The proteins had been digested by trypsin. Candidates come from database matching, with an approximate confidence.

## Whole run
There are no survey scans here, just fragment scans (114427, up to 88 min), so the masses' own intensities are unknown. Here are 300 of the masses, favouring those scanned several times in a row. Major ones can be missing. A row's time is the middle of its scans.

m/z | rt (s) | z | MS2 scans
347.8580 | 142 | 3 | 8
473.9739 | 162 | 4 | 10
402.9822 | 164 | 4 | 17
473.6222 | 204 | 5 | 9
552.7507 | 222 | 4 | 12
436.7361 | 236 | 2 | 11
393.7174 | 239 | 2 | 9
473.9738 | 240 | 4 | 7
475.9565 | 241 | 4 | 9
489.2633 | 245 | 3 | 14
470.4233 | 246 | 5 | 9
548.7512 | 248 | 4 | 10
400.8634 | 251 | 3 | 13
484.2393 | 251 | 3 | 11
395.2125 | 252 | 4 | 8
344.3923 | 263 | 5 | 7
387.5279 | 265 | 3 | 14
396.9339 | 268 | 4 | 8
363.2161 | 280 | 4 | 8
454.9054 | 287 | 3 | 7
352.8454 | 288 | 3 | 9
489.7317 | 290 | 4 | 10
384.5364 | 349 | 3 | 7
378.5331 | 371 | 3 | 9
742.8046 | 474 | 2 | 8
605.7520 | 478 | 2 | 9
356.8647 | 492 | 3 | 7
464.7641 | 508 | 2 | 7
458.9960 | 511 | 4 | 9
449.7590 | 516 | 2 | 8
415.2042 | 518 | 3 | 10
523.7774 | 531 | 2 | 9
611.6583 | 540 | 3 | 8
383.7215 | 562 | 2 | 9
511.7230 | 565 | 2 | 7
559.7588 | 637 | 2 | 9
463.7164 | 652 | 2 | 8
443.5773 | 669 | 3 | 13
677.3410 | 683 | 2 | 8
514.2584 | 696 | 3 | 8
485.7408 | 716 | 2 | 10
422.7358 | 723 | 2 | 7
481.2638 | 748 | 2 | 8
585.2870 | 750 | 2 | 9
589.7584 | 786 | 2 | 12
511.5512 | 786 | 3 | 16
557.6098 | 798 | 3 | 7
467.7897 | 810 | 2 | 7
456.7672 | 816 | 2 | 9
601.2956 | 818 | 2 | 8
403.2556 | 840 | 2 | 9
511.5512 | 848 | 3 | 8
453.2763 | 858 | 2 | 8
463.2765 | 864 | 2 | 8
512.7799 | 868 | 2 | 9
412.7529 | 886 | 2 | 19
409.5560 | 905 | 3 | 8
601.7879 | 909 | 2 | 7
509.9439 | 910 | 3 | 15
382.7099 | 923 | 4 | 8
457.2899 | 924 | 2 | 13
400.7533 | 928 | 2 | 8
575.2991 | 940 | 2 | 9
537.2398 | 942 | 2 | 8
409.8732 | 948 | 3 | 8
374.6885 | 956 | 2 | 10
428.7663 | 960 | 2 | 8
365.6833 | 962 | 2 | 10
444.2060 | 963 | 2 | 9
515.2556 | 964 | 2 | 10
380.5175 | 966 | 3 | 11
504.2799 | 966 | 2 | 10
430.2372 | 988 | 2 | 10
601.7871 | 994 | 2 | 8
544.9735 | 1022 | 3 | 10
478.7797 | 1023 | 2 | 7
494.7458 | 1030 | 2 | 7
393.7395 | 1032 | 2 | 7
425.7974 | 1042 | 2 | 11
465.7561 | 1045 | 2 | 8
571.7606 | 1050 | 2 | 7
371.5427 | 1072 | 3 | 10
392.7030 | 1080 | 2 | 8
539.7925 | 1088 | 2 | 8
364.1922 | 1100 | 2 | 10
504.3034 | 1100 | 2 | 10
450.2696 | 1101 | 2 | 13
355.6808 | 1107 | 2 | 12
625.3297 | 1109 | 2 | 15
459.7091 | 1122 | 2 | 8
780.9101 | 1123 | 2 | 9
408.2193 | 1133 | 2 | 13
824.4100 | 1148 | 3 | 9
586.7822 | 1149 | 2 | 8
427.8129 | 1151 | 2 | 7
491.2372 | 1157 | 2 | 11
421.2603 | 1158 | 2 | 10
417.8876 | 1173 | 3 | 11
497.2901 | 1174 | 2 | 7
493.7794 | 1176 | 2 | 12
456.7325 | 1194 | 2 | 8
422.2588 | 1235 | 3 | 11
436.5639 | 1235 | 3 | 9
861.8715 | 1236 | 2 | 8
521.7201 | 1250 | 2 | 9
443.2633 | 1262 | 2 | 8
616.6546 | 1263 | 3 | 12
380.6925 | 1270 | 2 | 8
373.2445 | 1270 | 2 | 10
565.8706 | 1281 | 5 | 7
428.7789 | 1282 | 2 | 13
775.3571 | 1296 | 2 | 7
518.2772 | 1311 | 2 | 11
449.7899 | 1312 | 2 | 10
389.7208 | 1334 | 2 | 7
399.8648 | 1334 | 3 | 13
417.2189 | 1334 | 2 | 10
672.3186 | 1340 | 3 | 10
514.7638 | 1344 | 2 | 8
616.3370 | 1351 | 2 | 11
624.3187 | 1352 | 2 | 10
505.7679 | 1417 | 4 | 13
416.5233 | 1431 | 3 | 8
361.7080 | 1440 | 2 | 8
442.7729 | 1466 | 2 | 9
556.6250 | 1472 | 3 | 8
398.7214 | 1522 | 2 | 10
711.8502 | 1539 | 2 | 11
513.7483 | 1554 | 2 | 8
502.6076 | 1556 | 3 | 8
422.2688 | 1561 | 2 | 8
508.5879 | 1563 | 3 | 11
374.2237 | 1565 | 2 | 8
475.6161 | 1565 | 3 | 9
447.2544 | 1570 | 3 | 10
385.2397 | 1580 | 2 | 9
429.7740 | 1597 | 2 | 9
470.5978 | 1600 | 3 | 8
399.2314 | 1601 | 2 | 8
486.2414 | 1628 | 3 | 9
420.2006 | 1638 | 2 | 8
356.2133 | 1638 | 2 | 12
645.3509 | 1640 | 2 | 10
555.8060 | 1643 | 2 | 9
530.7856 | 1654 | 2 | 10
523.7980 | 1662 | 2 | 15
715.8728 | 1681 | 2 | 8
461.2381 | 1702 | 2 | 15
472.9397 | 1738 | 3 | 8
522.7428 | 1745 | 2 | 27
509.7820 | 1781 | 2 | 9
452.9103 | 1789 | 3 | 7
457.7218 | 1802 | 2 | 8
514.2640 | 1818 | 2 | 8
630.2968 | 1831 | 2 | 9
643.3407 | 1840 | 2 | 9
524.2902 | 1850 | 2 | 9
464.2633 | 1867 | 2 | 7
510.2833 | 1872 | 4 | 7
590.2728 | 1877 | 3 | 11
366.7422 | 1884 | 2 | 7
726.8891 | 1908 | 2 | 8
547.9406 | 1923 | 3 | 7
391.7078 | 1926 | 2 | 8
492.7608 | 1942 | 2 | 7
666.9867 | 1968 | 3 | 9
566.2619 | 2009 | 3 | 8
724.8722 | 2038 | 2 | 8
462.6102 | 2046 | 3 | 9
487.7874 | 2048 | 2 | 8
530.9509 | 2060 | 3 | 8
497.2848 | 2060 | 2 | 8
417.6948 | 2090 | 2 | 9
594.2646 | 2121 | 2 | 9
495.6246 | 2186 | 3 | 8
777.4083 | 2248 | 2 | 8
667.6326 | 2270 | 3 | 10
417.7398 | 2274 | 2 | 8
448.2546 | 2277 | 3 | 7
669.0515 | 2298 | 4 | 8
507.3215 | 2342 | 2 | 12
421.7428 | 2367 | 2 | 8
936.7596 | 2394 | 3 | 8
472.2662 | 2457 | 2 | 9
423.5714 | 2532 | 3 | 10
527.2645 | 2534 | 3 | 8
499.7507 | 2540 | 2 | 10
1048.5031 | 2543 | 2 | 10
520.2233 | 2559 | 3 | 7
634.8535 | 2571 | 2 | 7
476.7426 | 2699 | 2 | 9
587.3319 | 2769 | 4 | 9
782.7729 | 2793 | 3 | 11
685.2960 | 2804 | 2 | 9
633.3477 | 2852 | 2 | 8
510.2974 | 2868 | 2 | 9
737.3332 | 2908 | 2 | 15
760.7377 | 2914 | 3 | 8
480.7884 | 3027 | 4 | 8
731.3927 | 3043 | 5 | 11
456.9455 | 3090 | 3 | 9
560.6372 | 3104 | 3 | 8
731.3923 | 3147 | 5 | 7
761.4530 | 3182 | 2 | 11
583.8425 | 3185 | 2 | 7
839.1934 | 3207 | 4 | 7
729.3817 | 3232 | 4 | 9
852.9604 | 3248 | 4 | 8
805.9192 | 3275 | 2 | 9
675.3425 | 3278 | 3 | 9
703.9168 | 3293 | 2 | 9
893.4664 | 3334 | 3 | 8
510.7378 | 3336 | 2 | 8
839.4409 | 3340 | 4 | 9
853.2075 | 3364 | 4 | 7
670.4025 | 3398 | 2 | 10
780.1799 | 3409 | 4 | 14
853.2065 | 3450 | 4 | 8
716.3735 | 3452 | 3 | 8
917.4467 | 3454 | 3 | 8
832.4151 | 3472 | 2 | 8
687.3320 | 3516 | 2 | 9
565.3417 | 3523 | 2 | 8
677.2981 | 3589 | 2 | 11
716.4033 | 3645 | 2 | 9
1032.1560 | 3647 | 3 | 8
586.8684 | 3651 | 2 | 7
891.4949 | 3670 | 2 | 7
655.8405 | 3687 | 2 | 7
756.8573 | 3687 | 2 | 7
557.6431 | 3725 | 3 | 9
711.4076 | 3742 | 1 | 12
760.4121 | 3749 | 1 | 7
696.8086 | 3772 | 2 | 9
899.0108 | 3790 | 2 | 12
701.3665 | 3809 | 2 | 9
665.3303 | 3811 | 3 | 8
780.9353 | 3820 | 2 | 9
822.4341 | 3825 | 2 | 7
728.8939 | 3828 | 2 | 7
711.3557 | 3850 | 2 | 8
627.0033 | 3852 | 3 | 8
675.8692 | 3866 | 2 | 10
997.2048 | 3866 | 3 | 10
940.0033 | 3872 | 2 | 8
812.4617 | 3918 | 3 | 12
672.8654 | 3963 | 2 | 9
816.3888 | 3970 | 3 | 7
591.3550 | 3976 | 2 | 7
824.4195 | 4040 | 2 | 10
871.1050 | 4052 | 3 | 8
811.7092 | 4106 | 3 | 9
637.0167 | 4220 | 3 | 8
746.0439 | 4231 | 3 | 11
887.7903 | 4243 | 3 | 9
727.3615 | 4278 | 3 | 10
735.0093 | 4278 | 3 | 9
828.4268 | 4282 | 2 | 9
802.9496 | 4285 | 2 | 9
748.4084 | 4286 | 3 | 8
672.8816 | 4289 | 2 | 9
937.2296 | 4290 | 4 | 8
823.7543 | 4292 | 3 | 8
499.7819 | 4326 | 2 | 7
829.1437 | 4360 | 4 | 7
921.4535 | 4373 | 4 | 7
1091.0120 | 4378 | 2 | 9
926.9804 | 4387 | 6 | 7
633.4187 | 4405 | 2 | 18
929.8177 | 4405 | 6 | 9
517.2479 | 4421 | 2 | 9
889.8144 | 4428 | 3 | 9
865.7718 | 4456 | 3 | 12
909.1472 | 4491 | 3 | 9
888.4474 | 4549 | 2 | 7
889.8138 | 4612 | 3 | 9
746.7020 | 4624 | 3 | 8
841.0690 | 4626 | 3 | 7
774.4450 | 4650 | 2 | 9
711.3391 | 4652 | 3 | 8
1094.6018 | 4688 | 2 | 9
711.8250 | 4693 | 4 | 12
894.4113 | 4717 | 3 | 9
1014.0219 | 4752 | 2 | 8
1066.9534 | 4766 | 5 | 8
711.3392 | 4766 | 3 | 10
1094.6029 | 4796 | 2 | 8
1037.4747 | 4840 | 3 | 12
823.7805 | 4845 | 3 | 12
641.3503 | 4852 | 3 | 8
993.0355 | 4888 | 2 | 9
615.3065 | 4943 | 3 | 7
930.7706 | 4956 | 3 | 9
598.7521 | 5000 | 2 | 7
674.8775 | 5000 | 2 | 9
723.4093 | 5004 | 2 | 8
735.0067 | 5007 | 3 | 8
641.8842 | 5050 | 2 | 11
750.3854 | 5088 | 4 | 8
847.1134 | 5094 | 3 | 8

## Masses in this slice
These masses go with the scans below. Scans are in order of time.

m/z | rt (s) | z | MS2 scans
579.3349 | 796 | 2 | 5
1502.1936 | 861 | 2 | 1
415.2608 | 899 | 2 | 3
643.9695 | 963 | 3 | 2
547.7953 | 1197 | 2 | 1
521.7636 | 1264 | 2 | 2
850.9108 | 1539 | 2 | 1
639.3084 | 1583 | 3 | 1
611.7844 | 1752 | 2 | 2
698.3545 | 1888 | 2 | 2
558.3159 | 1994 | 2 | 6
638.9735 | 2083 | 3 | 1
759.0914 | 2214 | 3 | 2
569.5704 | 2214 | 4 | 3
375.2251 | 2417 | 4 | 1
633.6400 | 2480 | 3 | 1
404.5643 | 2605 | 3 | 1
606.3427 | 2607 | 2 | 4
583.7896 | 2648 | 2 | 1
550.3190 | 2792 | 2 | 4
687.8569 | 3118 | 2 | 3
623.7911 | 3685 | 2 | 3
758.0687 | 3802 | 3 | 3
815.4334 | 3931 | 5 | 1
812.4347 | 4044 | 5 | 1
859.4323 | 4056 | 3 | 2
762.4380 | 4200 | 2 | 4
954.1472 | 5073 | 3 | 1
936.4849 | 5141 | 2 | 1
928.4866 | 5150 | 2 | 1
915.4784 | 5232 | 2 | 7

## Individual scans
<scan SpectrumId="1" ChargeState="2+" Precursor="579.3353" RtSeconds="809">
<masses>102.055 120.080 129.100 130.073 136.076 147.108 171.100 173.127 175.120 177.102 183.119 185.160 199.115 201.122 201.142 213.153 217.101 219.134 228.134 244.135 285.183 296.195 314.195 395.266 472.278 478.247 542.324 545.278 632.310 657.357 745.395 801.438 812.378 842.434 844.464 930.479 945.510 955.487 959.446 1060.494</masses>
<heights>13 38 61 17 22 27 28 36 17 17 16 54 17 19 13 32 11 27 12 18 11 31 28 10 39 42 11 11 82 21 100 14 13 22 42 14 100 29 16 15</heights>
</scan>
Assignments:
175.120,y1
545.278,y4
632.310,y5
745.395,y6
844.464,y7
945.510,y8
296.195,b3-H2O
395.266,b4-H2O
Assignment: VLTVISQNQR (0.99)

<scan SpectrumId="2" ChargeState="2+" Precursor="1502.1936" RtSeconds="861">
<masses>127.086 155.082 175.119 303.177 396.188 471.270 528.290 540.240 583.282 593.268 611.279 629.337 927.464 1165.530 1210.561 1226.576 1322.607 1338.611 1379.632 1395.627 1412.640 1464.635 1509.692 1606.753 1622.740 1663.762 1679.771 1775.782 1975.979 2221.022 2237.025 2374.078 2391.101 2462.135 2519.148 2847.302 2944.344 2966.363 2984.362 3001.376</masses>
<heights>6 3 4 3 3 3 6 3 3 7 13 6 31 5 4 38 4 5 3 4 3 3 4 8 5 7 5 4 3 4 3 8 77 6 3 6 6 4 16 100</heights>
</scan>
Assignments:
175.119,y1
303.177,y3
471.270,y5
528.290,y6
629.337,y7
927.464,y10
1226.576,y13
1412.640,y15
155.082,b2
396.188,b5
127.086,a2
Assignment: GPP(+15.99)GAVGAP(+15.99)GP(+15.99)QGFQGPAGEP(+15.99)GEP(+15.99)GQTGPAGAR (0.20) / GPP(+15.99)GAVGAP(+15.99)GPQGFQGP(+15.99)AGEP(+15.99)GEP(+15.99)GQTGPAGAR (0.20)

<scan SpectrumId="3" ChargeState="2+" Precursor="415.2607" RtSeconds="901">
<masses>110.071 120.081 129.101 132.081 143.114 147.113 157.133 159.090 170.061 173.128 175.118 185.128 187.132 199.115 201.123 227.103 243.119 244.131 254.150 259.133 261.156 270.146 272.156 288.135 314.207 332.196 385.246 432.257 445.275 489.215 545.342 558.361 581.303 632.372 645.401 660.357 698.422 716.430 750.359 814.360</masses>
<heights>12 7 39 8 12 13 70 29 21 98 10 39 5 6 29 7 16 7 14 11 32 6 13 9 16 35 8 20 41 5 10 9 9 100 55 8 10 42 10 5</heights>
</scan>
Assignments:
147.113,y1
261.156,y2
332.196,y3
445.275,y4
558.361,y5
645.401,y6
716.430,y7
185.128,b2
272.156,b3
385.246,b4
129.101,y1-H2O
244.131,y2-NH3
698.422,y7-H2O
254.150,b3-H2O
157.133,a2
173.128,internal-SI-CO
201.123,internal-SI
314.207,internal-SIL
Assignment: LASILANK (0.99)

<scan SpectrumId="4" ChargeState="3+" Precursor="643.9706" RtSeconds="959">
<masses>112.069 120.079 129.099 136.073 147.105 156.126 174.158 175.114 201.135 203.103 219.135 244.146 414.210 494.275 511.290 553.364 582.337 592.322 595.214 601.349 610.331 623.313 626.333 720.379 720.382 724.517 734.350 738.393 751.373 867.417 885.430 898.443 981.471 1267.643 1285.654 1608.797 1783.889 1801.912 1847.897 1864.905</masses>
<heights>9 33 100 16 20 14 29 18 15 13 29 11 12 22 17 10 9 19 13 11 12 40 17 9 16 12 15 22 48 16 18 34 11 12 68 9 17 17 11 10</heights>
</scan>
Assignments:
494.275,y4
623.313,y5
751.373,y6
898.443,y7
414.210,b3
610.331,b5
738.393,b6
885.430,b7
734.350,y6-NH3
1608.797,y13-CH4SO
592.322,b5-H2O
720.379,b6-H2O
867.417,b7-H2O
582.337,a5
120.079,imm. F
Assignment: EQRPVQM(+15.99)M(+15.99)FQEATFR (0.99)

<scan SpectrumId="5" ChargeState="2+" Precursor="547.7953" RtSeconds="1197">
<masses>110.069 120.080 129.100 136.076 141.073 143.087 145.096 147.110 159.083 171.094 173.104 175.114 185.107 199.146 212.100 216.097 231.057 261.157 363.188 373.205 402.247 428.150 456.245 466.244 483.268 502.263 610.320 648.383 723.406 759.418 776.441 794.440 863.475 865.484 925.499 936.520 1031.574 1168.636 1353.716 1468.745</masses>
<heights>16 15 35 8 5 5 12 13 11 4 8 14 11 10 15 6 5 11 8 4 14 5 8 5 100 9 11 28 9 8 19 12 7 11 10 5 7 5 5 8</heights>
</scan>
Assignments:
261.157,y2
610.320,y5
723.406,y6
794.440,y7
865.484,y8
936.520,y9
776.441,y7-H2O
212.100,b3-H2O
120.080,imm. F
Assignment: ASAAALFTTNK (0.99)

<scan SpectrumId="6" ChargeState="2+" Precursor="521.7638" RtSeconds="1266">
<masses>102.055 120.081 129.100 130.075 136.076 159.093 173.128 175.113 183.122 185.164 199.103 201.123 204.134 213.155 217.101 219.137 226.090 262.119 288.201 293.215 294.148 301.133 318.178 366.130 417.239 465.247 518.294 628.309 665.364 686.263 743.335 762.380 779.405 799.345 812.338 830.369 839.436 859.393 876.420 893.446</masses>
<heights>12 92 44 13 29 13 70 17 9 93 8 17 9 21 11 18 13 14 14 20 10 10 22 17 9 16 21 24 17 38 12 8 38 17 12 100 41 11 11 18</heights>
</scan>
Assignments:
204.134,y2
318.178,y3
465.247,y4
628.309,y5
743.335,y6
830.369,y7
185.164,a2
262.119,internal-FN
366.130,internal-SDY
120.081,imm. F
136.076,imm. Y
Assignment: LVSDYFNGK (0.99)

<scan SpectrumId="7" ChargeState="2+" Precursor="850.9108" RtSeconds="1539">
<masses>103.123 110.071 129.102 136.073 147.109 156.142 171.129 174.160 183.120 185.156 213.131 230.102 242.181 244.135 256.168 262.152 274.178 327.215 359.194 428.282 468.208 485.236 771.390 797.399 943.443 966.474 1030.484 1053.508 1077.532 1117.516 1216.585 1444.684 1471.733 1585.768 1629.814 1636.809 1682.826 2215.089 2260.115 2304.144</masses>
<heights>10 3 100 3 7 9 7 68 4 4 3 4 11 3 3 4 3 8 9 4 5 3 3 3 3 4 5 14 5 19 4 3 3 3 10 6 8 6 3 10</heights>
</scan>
Assignments:
943.443,y7
1030.484,y8
1117.516,y9
1216.585,y10
256.168,b3
485.236,b5
468.208,b5-NH3
129.102,a2
110.071,imm. H
Assignment: VGVDNVSSQQM(+15.99)HEVR (0.75)

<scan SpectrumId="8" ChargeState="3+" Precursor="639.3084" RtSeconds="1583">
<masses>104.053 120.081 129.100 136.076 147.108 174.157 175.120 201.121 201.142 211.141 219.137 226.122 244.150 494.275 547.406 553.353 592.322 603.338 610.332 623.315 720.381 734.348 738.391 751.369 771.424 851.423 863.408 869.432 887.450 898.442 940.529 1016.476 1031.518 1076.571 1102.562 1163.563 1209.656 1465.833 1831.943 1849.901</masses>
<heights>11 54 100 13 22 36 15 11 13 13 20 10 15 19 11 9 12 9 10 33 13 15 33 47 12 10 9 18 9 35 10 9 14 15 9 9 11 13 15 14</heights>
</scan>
Assignments:
175.120,y1
494.275,y4
623.315,y5
751.369,y6
898.442,y7
610.332,b5
738.391,b6
869.432,b7
1016.476,b8
734.348,y6-NH3
592.322,b5-H2O
720.381,b6-H2O
851.423,b7-H2O
104.053,imm. M
120.081,imm. F
Assignment: EQRPVQMM(+15.99)FQEATFR as its M+2 isotope (0.99)

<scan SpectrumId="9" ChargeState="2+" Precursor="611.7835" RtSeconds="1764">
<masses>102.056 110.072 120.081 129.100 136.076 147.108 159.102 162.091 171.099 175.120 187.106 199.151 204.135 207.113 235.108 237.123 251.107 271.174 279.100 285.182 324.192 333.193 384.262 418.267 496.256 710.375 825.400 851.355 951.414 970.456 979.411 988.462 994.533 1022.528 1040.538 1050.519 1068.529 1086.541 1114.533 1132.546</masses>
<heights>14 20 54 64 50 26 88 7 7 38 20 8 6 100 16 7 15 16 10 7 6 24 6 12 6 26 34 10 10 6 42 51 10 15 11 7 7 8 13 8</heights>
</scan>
Assignments:
418.267,y4
710.375,y6
825.400,y7
988.462,y8
235.108,b2
970.456,y8-H2O
207.113,a2
102.056,imm. E
120.081,imm. F
136.076,imm. Y
Assignment: SFYDYEGTLK (0.90)

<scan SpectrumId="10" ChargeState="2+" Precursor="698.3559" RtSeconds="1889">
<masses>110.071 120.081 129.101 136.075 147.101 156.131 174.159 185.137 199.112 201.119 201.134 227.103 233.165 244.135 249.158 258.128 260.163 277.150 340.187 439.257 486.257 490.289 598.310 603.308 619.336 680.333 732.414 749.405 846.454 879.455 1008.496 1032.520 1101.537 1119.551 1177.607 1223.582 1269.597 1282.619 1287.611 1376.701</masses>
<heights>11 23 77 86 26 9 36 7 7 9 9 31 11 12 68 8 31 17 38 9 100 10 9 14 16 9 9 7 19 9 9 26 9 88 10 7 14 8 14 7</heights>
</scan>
Assignments:
490.289,y4
619.336,y5
732.414,y6
846.454,y7
1032.520,y9
1119.551,y10
1282.619,y11
277.150,b2
129.101,y1-H2O
1101.537,y10-H2O
249.158,a2
136.075,imm. Y
Assignment: LYSGENLEELTK (0.99)

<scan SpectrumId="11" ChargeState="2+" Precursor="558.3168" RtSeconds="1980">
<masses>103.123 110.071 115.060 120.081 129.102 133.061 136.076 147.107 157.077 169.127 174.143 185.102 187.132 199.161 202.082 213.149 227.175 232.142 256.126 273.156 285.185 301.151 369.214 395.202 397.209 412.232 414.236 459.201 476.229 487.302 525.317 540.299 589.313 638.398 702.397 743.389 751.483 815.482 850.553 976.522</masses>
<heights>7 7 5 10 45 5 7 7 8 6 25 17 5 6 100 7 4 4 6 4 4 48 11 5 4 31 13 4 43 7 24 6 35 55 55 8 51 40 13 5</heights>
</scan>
Assignments:
232.142,y2
476.229,y4
589.313,y5
702.397,y6
815.482,y7
202.082,b2
301.151,b3
414.236,b4
412.232,y4-CH4SO
459.201,y4-NH3
525.317,y5-CH4SO
638.398,y6-CH4SO
751.483,y7-CH4SO
850.553,y8-CH4SO
397.209,b4-NH3
273.156,a3
227.175,internal-LL
Assignment: SNVLLLPM(+15.99)GR (0.75) / SNVLLLP(+15.99)MGR (0.25)

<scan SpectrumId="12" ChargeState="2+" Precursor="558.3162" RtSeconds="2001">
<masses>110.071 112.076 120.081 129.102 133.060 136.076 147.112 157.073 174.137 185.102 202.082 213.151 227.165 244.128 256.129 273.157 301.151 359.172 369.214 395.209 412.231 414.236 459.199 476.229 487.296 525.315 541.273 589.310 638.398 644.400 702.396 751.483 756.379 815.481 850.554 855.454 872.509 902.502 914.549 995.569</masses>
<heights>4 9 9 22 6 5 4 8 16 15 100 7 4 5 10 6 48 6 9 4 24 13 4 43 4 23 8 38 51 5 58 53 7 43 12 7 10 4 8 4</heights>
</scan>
Assignments:
476.229,y4
589.310,y5
702.396,y6
815.481,y7
914.549,y8
202.082,b2
301.151,b3
414.236,b4
412.231,y4-CH4SO
459.199,y4-NH3
525.315,y5-CH4SO
638.398,y6-CH4SO
751.483,y7-CH4SO
850.554,y8-CH4SO
273.157,a3
Assignment: SNVLLLPM(+15.99)GR (0.75) / SNVLLLP(+15.99)MGR (0.20)

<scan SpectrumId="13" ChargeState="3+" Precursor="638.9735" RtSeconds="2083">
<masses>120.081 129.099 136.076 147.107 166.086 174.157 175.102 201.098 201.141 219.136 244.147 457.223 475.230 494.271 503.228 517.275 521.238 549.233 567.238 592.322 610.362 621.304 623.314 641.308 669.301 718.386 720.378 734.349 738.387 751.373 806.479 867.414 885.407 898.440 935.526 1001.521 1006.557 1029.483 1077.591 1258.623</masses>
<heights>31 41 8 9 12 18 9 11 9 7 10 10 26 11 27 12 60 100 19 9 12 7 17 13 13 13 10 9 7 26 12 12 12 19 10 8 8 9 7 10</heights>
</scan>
Assignments:
494.271,y4
623.314,y5
751.373,y6
898.440,y7
1029.483,y8
738.387,b6
734.349,y6-NH3
592.322,b5-H2O
720.378,b6-H2O
867.414,b7-H2O
120.081,imm. F
Assignment: EQRPVQM(+15.99)MFQEATFR as its M+1 isotope (0.90)

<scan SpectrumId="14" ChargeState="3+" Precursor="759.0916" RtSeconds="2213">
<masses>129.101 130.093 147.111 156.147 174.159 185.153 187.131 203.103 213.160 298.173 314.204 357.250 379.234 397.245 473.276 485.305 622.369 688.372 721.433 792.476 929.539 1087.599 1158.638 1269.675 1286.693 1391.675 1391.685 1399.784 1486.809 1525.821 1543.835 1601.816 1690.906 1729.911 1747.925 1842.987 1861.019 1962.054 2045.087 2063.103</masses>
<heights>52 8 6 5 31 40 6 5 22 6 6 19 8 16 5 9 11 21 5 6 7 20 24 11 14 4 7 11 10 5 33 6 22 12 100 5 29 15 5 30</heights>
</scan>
Assignments:
147.111,y1
357.250,y3
485.305,y5
622.369,y6
721.433,y7
792.476,y8
929.539,y9
1087.599,y11
1158.638,y12
1286.693,y13
1399.784,y14
1486.809,y15
1543.835,y16
1690.906,y17
1747.925,y18
1861.019,y19
1962.054,y20
2063.103,y21
688.372,y21³⁺
213.160,b2
314.204,b3
129.101,y1-H2O
1269.675,y13-NH3
1525.821,y16-H2O
1729.911,y18-H2O
1842.987,y19-H2O
2045.087,y21-H2O
397.245,b4-H2O
203.103,internal-TT
Assignment: LVTTIGFGSLQAGTHAVHGAPLK (0.99)

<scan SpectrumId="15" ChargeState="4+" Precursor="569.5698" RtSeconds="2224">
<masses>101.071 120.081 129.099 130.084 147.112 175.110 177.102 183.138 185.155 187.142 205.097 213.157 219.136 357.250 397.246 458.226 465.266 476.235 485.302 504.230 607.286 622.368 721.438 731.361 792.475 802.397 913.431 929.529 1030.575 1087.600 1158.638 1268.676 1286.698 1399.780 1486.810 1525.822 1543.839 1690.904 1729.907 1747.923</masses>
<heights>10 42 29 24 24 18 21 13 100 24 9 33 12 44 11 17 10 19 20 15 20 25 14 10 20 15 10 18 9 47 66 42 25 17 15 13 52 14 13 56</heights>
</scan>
The same neutral mass as scan 14, at another charge and at about the same time. The peaks in common include scan 14's y11, y12, y13, y14, y15, y16, y17 and y18.
Assignments:
147.112,y1
357.250,y3
485.302,y5
622.368,y6
721.438,y7
792.475,y8
929.529,y9
465.266,y9²⁺
1030.575,y10
1087.600,y11
1158.638,y12
1286.698,y13
1399.780,y14
1486.810,y15
1543.839,y16
1690.904,y17
1747.923,y18
213.157,b2
130.084,y1-NH3
1268.676,y13-H2O
1525.822,y16-H2O
1729.907,y18-H2O
397.246,b4-H2O
177.102,internal-GF-CO
205.097,internal-GF
101.071,imm. Q
120.081,imm. F
Assignment: LVTTIGFGSLQAGTHAVHGAPLK (0.99)

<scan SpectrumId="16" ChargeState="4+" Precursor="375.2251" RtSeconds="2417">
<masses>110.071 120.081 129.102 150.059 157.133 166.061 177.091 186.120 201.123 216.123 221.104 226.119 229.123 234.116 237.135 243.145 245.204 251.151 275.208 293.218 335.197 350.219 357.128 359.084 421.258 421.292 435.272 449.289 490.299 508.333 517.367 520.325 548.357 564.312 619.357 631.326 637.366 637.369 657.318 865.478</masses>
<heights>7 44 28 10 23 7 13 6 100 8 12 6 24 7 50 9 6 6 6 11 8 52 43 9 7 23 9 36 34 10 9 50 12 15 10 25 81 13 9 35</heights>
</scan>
Assignments:
275.208,y2
490.299,y4
637.366,y5
865.478,y7
421.258,y11³⁺
237.135,b2
350.219,b3
449.289,b4
520.325,b5
129.102,y1-H2O
619.357,y5-H2O
421.292,a4
243.145,internal-NK
251.151,internal-HL
110.071,imm. H
120.081,imm. F
Assignment: VHLVAIDIFTNKK (0.99)

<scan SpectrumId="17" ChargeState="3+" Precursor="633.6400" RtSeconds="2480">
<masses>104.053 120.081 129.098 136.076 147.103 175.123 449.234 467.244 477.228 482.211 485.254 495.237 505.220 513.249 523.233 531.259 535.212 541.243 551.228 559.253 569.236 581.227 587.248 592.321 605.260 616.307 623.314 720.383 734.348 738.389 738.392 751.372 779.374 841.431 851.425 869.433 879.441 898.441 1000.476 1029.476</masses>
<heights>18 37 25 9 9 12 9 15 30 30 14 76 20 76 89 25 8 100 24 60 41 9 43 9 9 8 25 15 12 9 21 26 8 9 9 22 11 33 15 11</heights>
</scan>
Assignments:
623.314,y5
751.372,y6
898.441,y7
1029.476,y8
738.389,b6
869.433,b7
1000.476,b8
734.348,y6-NH3
592.321,b5-H2O
720.383,b6-H2O
851.425,b7-H2O
841.431,a7
104.053,imm. M
120.081,imm. F
Assignment: EQRPVQMMFQEATFR as its M+1 isotope (0.90)

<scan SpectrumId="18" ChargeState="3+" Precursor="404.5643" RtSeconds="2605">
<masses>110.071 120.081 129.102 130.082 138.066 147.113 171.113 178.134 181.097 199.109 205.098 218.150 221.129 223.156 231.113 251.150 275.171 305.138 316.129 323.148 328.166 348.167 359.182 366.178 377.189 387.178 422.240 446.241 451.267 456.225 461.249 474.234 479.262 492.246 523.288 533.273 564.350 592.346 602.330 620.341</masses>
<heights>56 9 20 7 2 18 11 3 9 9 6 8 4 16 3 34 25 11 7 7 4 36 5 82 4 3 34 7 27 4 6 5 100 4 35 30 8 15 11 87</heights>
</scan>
Assignments:
147.113,y1
218.150,y2
275.171,y3
422.240,y4
523.288,y5
620.341,y6
251.150,b2
366.178,b3
479.262,b4
592.346,b5
129.102,y1-H2O
602.330,y6-H2O
348.167,b3-H2O
461.249,b4-H2O
223.156,a2
451.267,a4
564.350,a5
171.113,internal-PT-CO
181.097,internal-PT-H2O
199.109,internal-PT
205.098,internal-FG
474.234,internal-PTFGA
110.071,imm. H
120.081,imm. F
Assignment: HLDLLPTFGAK (0.99)

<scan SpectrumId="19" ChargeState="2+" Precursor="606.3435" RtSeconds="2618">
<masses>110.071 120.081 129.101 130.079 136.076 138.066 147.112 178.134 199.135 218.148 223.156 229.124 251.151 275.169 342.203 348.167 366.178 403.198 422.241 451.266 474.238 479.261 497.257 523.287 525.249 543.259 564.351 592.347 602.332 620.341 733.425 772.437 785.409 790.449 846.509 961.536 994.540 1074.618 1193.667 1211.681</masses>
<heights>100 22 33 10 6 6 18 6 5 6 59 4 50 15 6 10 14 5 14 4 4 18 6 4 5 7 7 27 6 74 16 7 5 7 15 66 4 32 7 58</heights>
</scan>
Same neutral mass as scan 18, in a different charge state and at about the same time. The peaks in common include scan 18's b4, b5, y1, y2, y3, y4, y5 and y6.
Assignments:
147.112,y1
218.148,y2
275.169,y3
422.241,y4
523.287,y5
620.341,y6
733.425,y7
846.509,y8
961.536,y9
1074.618,y10
251.151,b2
366.178,b3
479.261,b4
592.347,b5
790.449,b7
994.540,b9
129.101,y1-H2O
602.332,y6-H2O
348.167,b3-H2O
772.437,b7-H2O
223.156,a2
451.266,a4
564.351,a5
1211.681,prec
342.203,internal-LDL
403.198,internal-PTFG
474.238,internal-PTFGA
110.071,imm. H
120.081,imm. F
Assignment: HLDLLPTFGAK (0.99)

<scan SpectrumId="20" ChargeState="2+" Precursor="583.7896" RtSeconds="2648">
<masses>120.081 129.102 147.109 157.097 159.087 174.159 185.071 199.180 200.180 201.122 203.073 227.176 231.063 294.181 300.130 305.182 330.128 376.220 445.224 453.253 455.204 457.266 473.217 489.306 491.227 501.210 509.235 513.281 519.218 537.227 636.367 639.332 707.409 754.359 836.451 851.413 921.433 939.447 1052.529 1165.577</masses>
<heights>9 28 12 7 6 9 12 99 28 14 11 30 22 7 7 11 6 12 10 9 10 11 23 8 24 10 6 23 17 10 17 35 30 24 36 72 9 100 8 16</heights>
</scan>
Assignments:
305.182,y3
376.220,y4
489.306,y5
636.367,y6
707.409,y7
836.451,y8
231.063,b2
330.128,b3
129.102,y1-H2O
201.122,y2-NH3
1165.577,prec
120.081,imm. F
Assignment: DDVEAFLASAK as its M+1 isotope (0.99)

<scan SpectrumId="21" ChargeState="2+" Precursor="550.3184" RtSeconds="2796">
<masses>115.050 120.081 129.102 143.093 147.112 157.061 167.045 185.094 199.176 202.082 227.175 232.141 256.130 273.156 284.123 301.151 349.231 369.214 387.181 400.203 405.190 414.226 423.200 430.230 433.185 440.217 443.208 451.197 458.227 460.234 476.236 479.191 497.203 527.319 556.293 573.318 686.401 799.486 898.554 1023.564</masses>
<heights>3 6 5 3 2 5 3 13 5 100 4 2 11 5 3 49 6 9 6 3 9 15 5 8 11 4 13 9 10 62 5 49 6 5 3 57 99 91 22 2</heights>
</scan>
Assignments:
232.141,y2
460.234,y4
573.318,y5
686.401,y6
799.486,y7
898.554,y8
202.082,b2
301.151,b3
527.319,b5
443.208,y4-NH3
556.293,y5-NH3
284.123,b3-NH3
273.156,a3
227.175,internal-LL
Assignment: SNVLLLPMGR (0.99)

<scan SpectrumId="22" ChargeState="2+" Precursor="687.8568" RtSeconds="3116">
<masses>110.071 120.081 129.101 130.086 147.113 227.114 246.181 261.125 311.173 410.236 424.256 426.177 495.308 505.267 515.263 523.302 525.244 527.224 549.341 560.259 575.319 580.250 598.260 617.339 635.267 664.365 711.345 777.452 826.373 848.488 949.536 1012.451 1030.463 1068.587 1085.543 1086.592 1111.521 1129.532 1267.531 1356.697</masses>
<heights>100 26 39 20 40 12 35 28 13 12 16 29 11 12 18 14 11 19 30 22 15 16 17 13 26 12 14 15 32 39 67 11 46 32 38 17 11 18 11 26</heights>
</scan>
Assignments:
147.113,y1
246.181,y2
664.365,y5
777.452,y6
848.488,y7
527.224,b4
598.260,b5
711.345,b6
1129.532,b9
129.101,y1-H2O
130.086,y1-NH3
580.250,b5-H2O
1111.521,b9-H2O
120.081,imm. F
Assignment: EYFSALRDFVK (0.99)

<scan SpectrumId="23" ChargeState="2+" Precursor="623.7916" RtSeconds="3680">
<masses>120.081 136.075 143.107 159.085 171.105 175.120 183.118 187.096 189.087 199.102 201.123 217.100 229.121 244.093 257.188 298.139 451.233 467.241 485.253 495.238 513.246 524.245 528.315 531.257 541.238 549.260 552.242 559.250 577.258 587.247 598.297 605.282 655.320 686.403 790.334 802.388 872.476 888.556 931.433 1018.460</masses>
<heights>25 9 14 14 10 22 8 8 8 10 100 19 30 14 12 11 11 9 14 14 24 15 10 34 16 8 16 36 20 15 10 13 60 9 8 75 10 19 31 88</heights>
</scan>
Assignments:
175.120,y1
451.233,y3
598.297,y4
655.320,y5
802.388,y6
931.433,y7
1018.460,y8
229.121,b2
298.139,b3-H2O
201.123,a2
120.081,imm. F
Assignment: DLSEFGFFER (0.99)

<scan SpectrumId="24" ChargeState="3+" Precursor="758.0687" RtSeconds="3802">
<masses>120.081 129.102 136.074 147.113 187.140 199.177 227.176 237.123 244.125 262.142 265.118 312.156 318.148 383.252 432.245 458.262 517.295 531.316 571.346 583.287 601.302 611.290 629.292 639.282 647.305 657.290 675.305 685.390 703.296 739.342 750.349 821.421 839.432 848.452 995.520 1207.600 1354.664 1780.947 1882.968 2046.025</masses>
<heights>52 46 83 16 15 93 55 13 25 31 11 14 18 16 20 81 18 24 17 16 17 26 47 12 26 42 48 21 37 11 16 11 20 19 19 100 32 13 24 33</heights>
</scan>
Assignments:
147.113,y1
262.142,y2
458.262,y4
571.346,y5
685.390,y6
848.452,y7
995.520,y8
1207.600,y10
1354.664,y11
1882.968,y16
2046.025,y17
227.176,b2
129.102,y1-H2O
237.123,internal-YT-CO
265.118,internal-YT
312.156,internal-PVD
750.349,internal-PDFYNL
120.081,imm. F
136.074,imm. Y
Assignment: ILYTALDKFPDFYNLPVDK (0.99)

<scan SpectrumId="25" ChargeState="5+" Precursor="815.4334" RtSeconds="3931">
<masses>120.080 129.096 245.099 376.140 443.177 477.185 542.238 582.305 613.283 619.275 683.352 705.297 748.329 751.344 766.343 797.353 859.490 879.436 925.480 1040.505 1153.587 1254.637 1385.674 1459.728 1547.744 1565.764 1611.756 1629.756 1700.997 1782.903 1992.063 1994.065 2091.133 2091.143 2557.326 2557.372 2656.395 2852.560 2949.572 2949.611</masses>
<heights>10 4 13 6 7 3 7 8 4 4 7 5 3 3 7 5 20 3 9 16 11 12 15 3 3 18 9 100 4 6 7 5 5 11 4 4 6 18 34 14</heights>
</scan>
Assignments:
859.490,y8
1700.997,y16
2557.372,y23
2852.560,y26
2949.611,y27
619.275,b5
766.343,b6
748.329,b6-H2O
120.080,imm. F
Assignment: M(+15.99)TQELFLDQPPVVTELFNHDAPKPLVHVPLVSQTSK as its M+2 isotope (0.90)

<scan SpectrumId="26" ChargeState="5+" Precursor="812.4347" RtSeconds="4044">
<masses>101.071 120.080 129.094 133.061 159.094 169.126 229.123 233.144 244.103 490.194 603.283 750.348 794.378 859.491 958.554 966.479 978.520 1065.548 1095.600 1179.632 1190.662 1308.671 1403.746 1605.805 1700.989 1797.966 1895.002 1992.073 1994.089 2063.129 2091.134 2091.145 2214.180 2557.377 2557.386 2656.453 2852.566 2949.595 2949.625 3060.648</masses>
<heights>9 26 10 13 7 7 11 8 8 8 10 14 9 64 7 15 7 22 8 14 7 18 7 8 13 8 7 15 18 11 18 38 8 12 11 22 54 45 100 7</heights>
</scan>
Assignments:
859.491,y8
958.554,y9
1095.600,y10
1700.989,y16
2214.180,y20
2557.377,y23
2656.453,y24
2852.566,y26
2949.625,y27
490.194,b4
603.283,b5
750.348,b6
159.094,y3-H2O²⁺
3060.648,y28-NH3
101.071,imm. Q
120.080,imm. F
Assignment: MTQELFLDQPPVVTELFNHDAPKPLVHVPLVSQTSK as its M+3 isotope (0.90)

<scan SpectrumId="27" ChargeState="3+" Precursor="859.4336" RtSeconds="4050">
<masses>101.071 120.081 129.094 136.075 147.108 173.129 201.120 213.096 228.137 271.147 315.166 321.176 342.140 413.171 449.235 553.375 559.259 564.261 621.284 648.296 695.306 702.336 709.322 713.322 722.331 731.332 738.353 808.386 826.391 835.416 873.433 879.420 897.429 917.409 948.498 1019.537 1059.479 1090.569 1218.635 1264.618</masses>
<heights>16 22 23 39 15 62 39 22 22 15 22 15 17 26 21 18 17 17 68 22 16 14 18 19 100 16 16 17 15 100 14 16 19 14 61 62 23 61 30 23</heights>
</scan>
Assignments:
321.176,y3
449.235,y4
564.261,y5
621.284,y6
722.331,y7
835.416,y8
948.498,y9
1019.537,y10
1090.569,y11
1218.635,y12
201.120,b2
315.166,b3
826.391,b8
897.429,b9
709.322,b7-H2O
808.386,b8-H2O
879.420,b9-H2O
173.129,a2
101.071,imm. Q
136.075,imm. Y
Assignment: SINPDEAVAYGAAVQAAILTGDQSSK (0.99)

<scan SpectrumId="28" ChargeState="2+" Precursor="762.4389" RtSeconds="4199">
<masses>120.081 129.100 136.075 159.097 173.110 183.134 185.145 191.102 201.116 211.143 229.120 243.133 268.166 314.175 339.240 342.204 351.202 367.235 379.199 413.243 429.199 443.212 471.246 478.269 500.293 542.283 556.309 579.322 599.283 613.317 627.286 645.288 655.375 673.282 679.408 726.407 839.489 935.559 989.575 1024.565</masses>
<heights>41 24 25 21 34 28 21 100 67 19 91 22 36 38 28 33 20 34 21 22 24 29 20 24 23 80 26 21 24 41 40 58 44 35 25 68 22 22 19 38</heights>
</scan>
Assignments:
191.102,y2
229.120,b2
342.204,b3
471.246,b4
542.283,b5
655.375,b6
726.407,b7
839.489,b8
1024.565,b10
268.166,internal-GPL
367.235,internal-GPLV
443.212,internal-EIEA
Assignment: VEIEAIAIQGPLVTA (0.99)

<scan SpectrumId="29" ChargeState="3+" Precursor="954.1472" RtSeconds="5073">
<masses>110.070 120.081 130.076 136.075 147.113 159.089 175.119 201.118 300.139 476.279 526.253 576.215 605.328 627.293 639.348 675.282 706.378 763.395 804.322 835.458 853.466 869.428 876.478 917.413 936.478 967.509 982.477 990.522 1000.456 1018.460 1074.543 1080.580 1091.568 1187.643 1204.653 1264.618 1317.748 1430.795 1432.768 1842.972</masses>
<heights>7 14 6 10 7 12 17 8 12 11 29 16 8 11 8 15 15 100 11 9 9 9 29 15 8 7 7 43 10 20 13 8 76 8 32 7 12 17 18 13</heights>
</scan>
Assignments:
175.119,y1
476.279,y4
605.328,y5
706.378,y6
763.395,y7
876.478,y8
990.522,y9
1091.568,y10
1204.653,y11
1317.748,y12
1432.768,y13
1842.972,y17
576.215,b5
675.282,b6
804.322,b7
917.413,b8
1018.460,b9
1074.543,y10-NH3
1187.643,y11-NH3
1000.456,b9-H2O
526.253,internal-PEALD
Assignment: STEEEVELTPEALDLLTNIGTETSLR (0.99)

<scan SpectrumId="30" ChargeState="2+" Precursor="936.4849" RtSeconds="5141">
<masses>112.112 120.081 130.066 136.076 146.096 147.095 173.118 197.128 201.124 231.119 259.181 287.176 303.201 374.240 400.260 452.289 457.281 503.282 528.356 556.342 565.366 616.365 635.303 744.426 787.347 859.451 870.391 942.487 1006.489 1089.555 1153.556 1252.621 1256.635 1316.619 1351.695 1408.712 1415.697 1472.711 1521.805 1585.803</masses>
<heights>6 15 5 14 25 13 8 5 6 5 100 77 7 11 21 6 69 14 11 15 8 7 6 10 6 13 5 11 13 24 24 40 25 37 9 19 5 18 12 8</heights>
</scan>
Assignments:
303.201,y3
374.240,y4
503.282,y5
616.365,y6
744.426,y7
859.451,y8
1006.489,y9
1153.556,y10
1316.619,y11
1415.697,y12
1472.711,y13
1585.803,y14
287.176,b2
400.260,b3
457.281,b4
942.487,y9-CH4SO
1089.555,y10-CH4SO
1252.621,y11-CH4SO
1351.695,y12-CH4SO
1408.712,y13-CH4SO
1521.805,y14-CH4SO
112.112,a1
259.181,a2
120.081,imm. F
136.076,imm. Y
Assignment: (+26.02)-LFLGVYFM(+15.99)DQIEAGVK (0.85)

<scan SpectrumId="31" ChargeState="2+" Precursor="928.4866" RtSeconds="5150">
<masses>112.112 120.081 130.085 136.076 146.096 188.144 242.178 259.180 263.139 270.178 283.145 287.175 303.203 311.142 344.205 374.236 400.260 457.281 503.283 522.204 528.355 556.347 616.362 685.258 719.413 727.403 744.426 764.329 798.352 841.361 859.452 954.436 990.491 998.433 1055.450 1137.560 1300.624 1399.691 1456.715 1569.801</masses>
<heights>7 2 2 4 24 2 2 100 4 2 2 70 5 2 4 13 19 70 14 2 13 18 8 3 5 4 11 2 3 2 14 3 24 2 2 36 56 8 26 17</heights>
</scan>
Relative to scan 30, this peptide measures about 16.00 Da lighter. The peaks in common include scan 30's b3, b4, y3, y4, y5, y6, y7 and y8. Shifted by that mass: that scan's y9 to 990.491, y10 to 1137.560, y11 to 1300.624, y12 to 1399.691, y13 to 1456.715.
Assignments:
303.203,y3
374.236,y4
503.283,y5
616.362,y6
744.426,y7
859.452,y8
990.491,y9
1137.560,y10
1300.624,y11
1399.691,y12
1456.715,y13
1569.801,y14
287.175,b2
400.260,b3
457.281,b4
556.347,b5
719.413,b6
130.085,y1-NH3
727.403,y7-NH3
112.112,a1
259.180,a2
528.355,a5
263.139,internal-VY
283.145,internal-YF-CO
311.142,internal-YF
522.204,internal-FMDQ
120.081,imm. F
136.076,imm. Y
Assignment: (+26.02)-LFLGVYFMDQIEAGVK (0.85)

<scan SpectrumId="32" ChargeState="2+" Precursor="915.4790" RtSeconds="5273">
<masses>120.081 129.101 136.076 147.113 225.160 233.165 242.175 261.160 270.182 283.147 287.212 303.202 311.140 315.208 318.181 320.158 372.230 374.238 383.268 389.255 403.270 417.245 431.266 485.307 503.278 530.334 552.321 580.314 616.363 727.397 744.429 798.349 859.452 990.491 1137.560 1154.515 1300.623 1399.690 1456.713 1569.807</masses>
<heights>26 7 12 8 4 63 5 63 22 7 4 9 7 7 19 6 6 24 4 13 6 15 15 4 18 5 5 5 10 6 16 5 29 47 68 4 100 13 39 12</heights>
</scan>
Against scan 31, this peptide measures about 26.02 Da lighter. Recurring here: that scan's y6, y7, y8, y9, y10, y11, y12 and y14. Shifted by that mass: that scan's b2 to 261.160, b3 to 374.238, b4 to 431.266, b5 to 530.334.
Assignments:
147.113,y1
303.202,y3
503.278,y5
616.363,y6
744.429,y7
859.452,y8
990.491,y9
1137.560,y10
1300.623,y11
1399.690,y12
1569.807,y14
261.160,b2
374.238,b3
431.266,b4
530.334,b5
1456.713,b12
129.101,y1-H2O
727.397,y7-NH3
233.165,a2
403.270,a4
270.182,internal-LGV
311.140,internal-YF
318.181,internal-FLG
320.158,internal-GVY
120.081,imm. F
136.076,imm. Y
Assignment: LFLGVYFMDQIEAGVK (0.99)

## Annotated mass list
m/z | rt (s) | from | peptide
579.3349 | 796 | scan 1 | VLTVISQNQR
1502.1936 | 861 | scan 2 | GPP(+15.99)GAVGAP(+15.99)GP(+15.99)QGFQGPAGEP(+15.99)GEP(+15.99)GQTGPAGAR (only a guess)
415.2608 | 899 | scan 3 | LASILANK
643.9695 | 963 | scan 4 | EQRPVQM(+15.99)M(+15.99)FQEATFR
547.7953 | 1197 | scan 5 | ASAAALFTTNK
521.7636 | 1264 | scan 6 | LVSDYFNGK
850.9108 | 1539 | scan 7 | VGVDNVSSQQM(+15.99)HEVR (uncertain)
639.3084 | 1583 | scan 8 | EQRPVQMM(+15.99)FQEATFR as its M+2 isotope
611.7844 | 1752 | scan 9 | SFYDYEGTLK
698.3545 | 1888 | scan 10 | LYSGENLEELTK
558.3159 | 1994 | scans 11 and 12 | SNVLLLPM(+15.99)GR (site uncertain)
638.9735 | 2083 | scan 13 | EQRPVQM(+15.99)MFQEATFR as its M+1 isotope
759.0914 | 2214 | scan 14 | LVTTIGFGSLQAGTHAVHGAPLK
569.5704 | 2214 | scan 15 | LVTTIGFGSLQAGTHAVHGAPLK
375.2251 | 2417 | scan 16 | VHLVAIDIFTNKK
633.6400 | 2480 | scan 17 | EQRPVQMMFQEATFR as its M+1 isotope
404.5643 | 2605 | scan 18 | HLDLLPTFGAK
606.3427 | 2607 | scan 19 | HLDLLPTFGAK
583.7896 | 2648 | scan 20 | DDVEAFLASAK as its M+1 isotope
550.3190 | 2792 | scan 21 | SNVLLLPMGR
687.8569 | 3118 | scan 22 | EYFSALRDFVK
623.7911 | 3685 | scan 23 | DLSEFGFFER
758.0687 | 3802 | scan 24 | ILYTALDKFPDFYNLPVDK
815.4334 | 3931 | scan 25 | M(+15.99)TQELFLDQPPVVTELFNHDAPKPLVHVPLVSQTSK as its M+2 isotope
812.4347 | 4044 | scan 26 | MTQELFLDQPPVVTELFNHDAPKPLVHVPLVSQTSK as its M+3 isotope
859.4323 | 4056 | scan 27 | SINPDEAVAYGAAVQAAILTGDQSSK
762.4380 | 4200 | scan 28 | VEIEAIAIQGPLVTA
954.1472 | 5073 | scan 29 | STEEEVELTPEALDLLTNIGTETSLR
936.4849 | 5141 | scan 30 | (+26.02)-LFLGVYFM(+15.99)DQIEAGVK
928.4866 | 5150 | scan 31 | (+26.02)-LFLGVYFMDQIEAGVK
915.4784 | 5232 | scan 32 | LFLGVYFMDQIEAGVK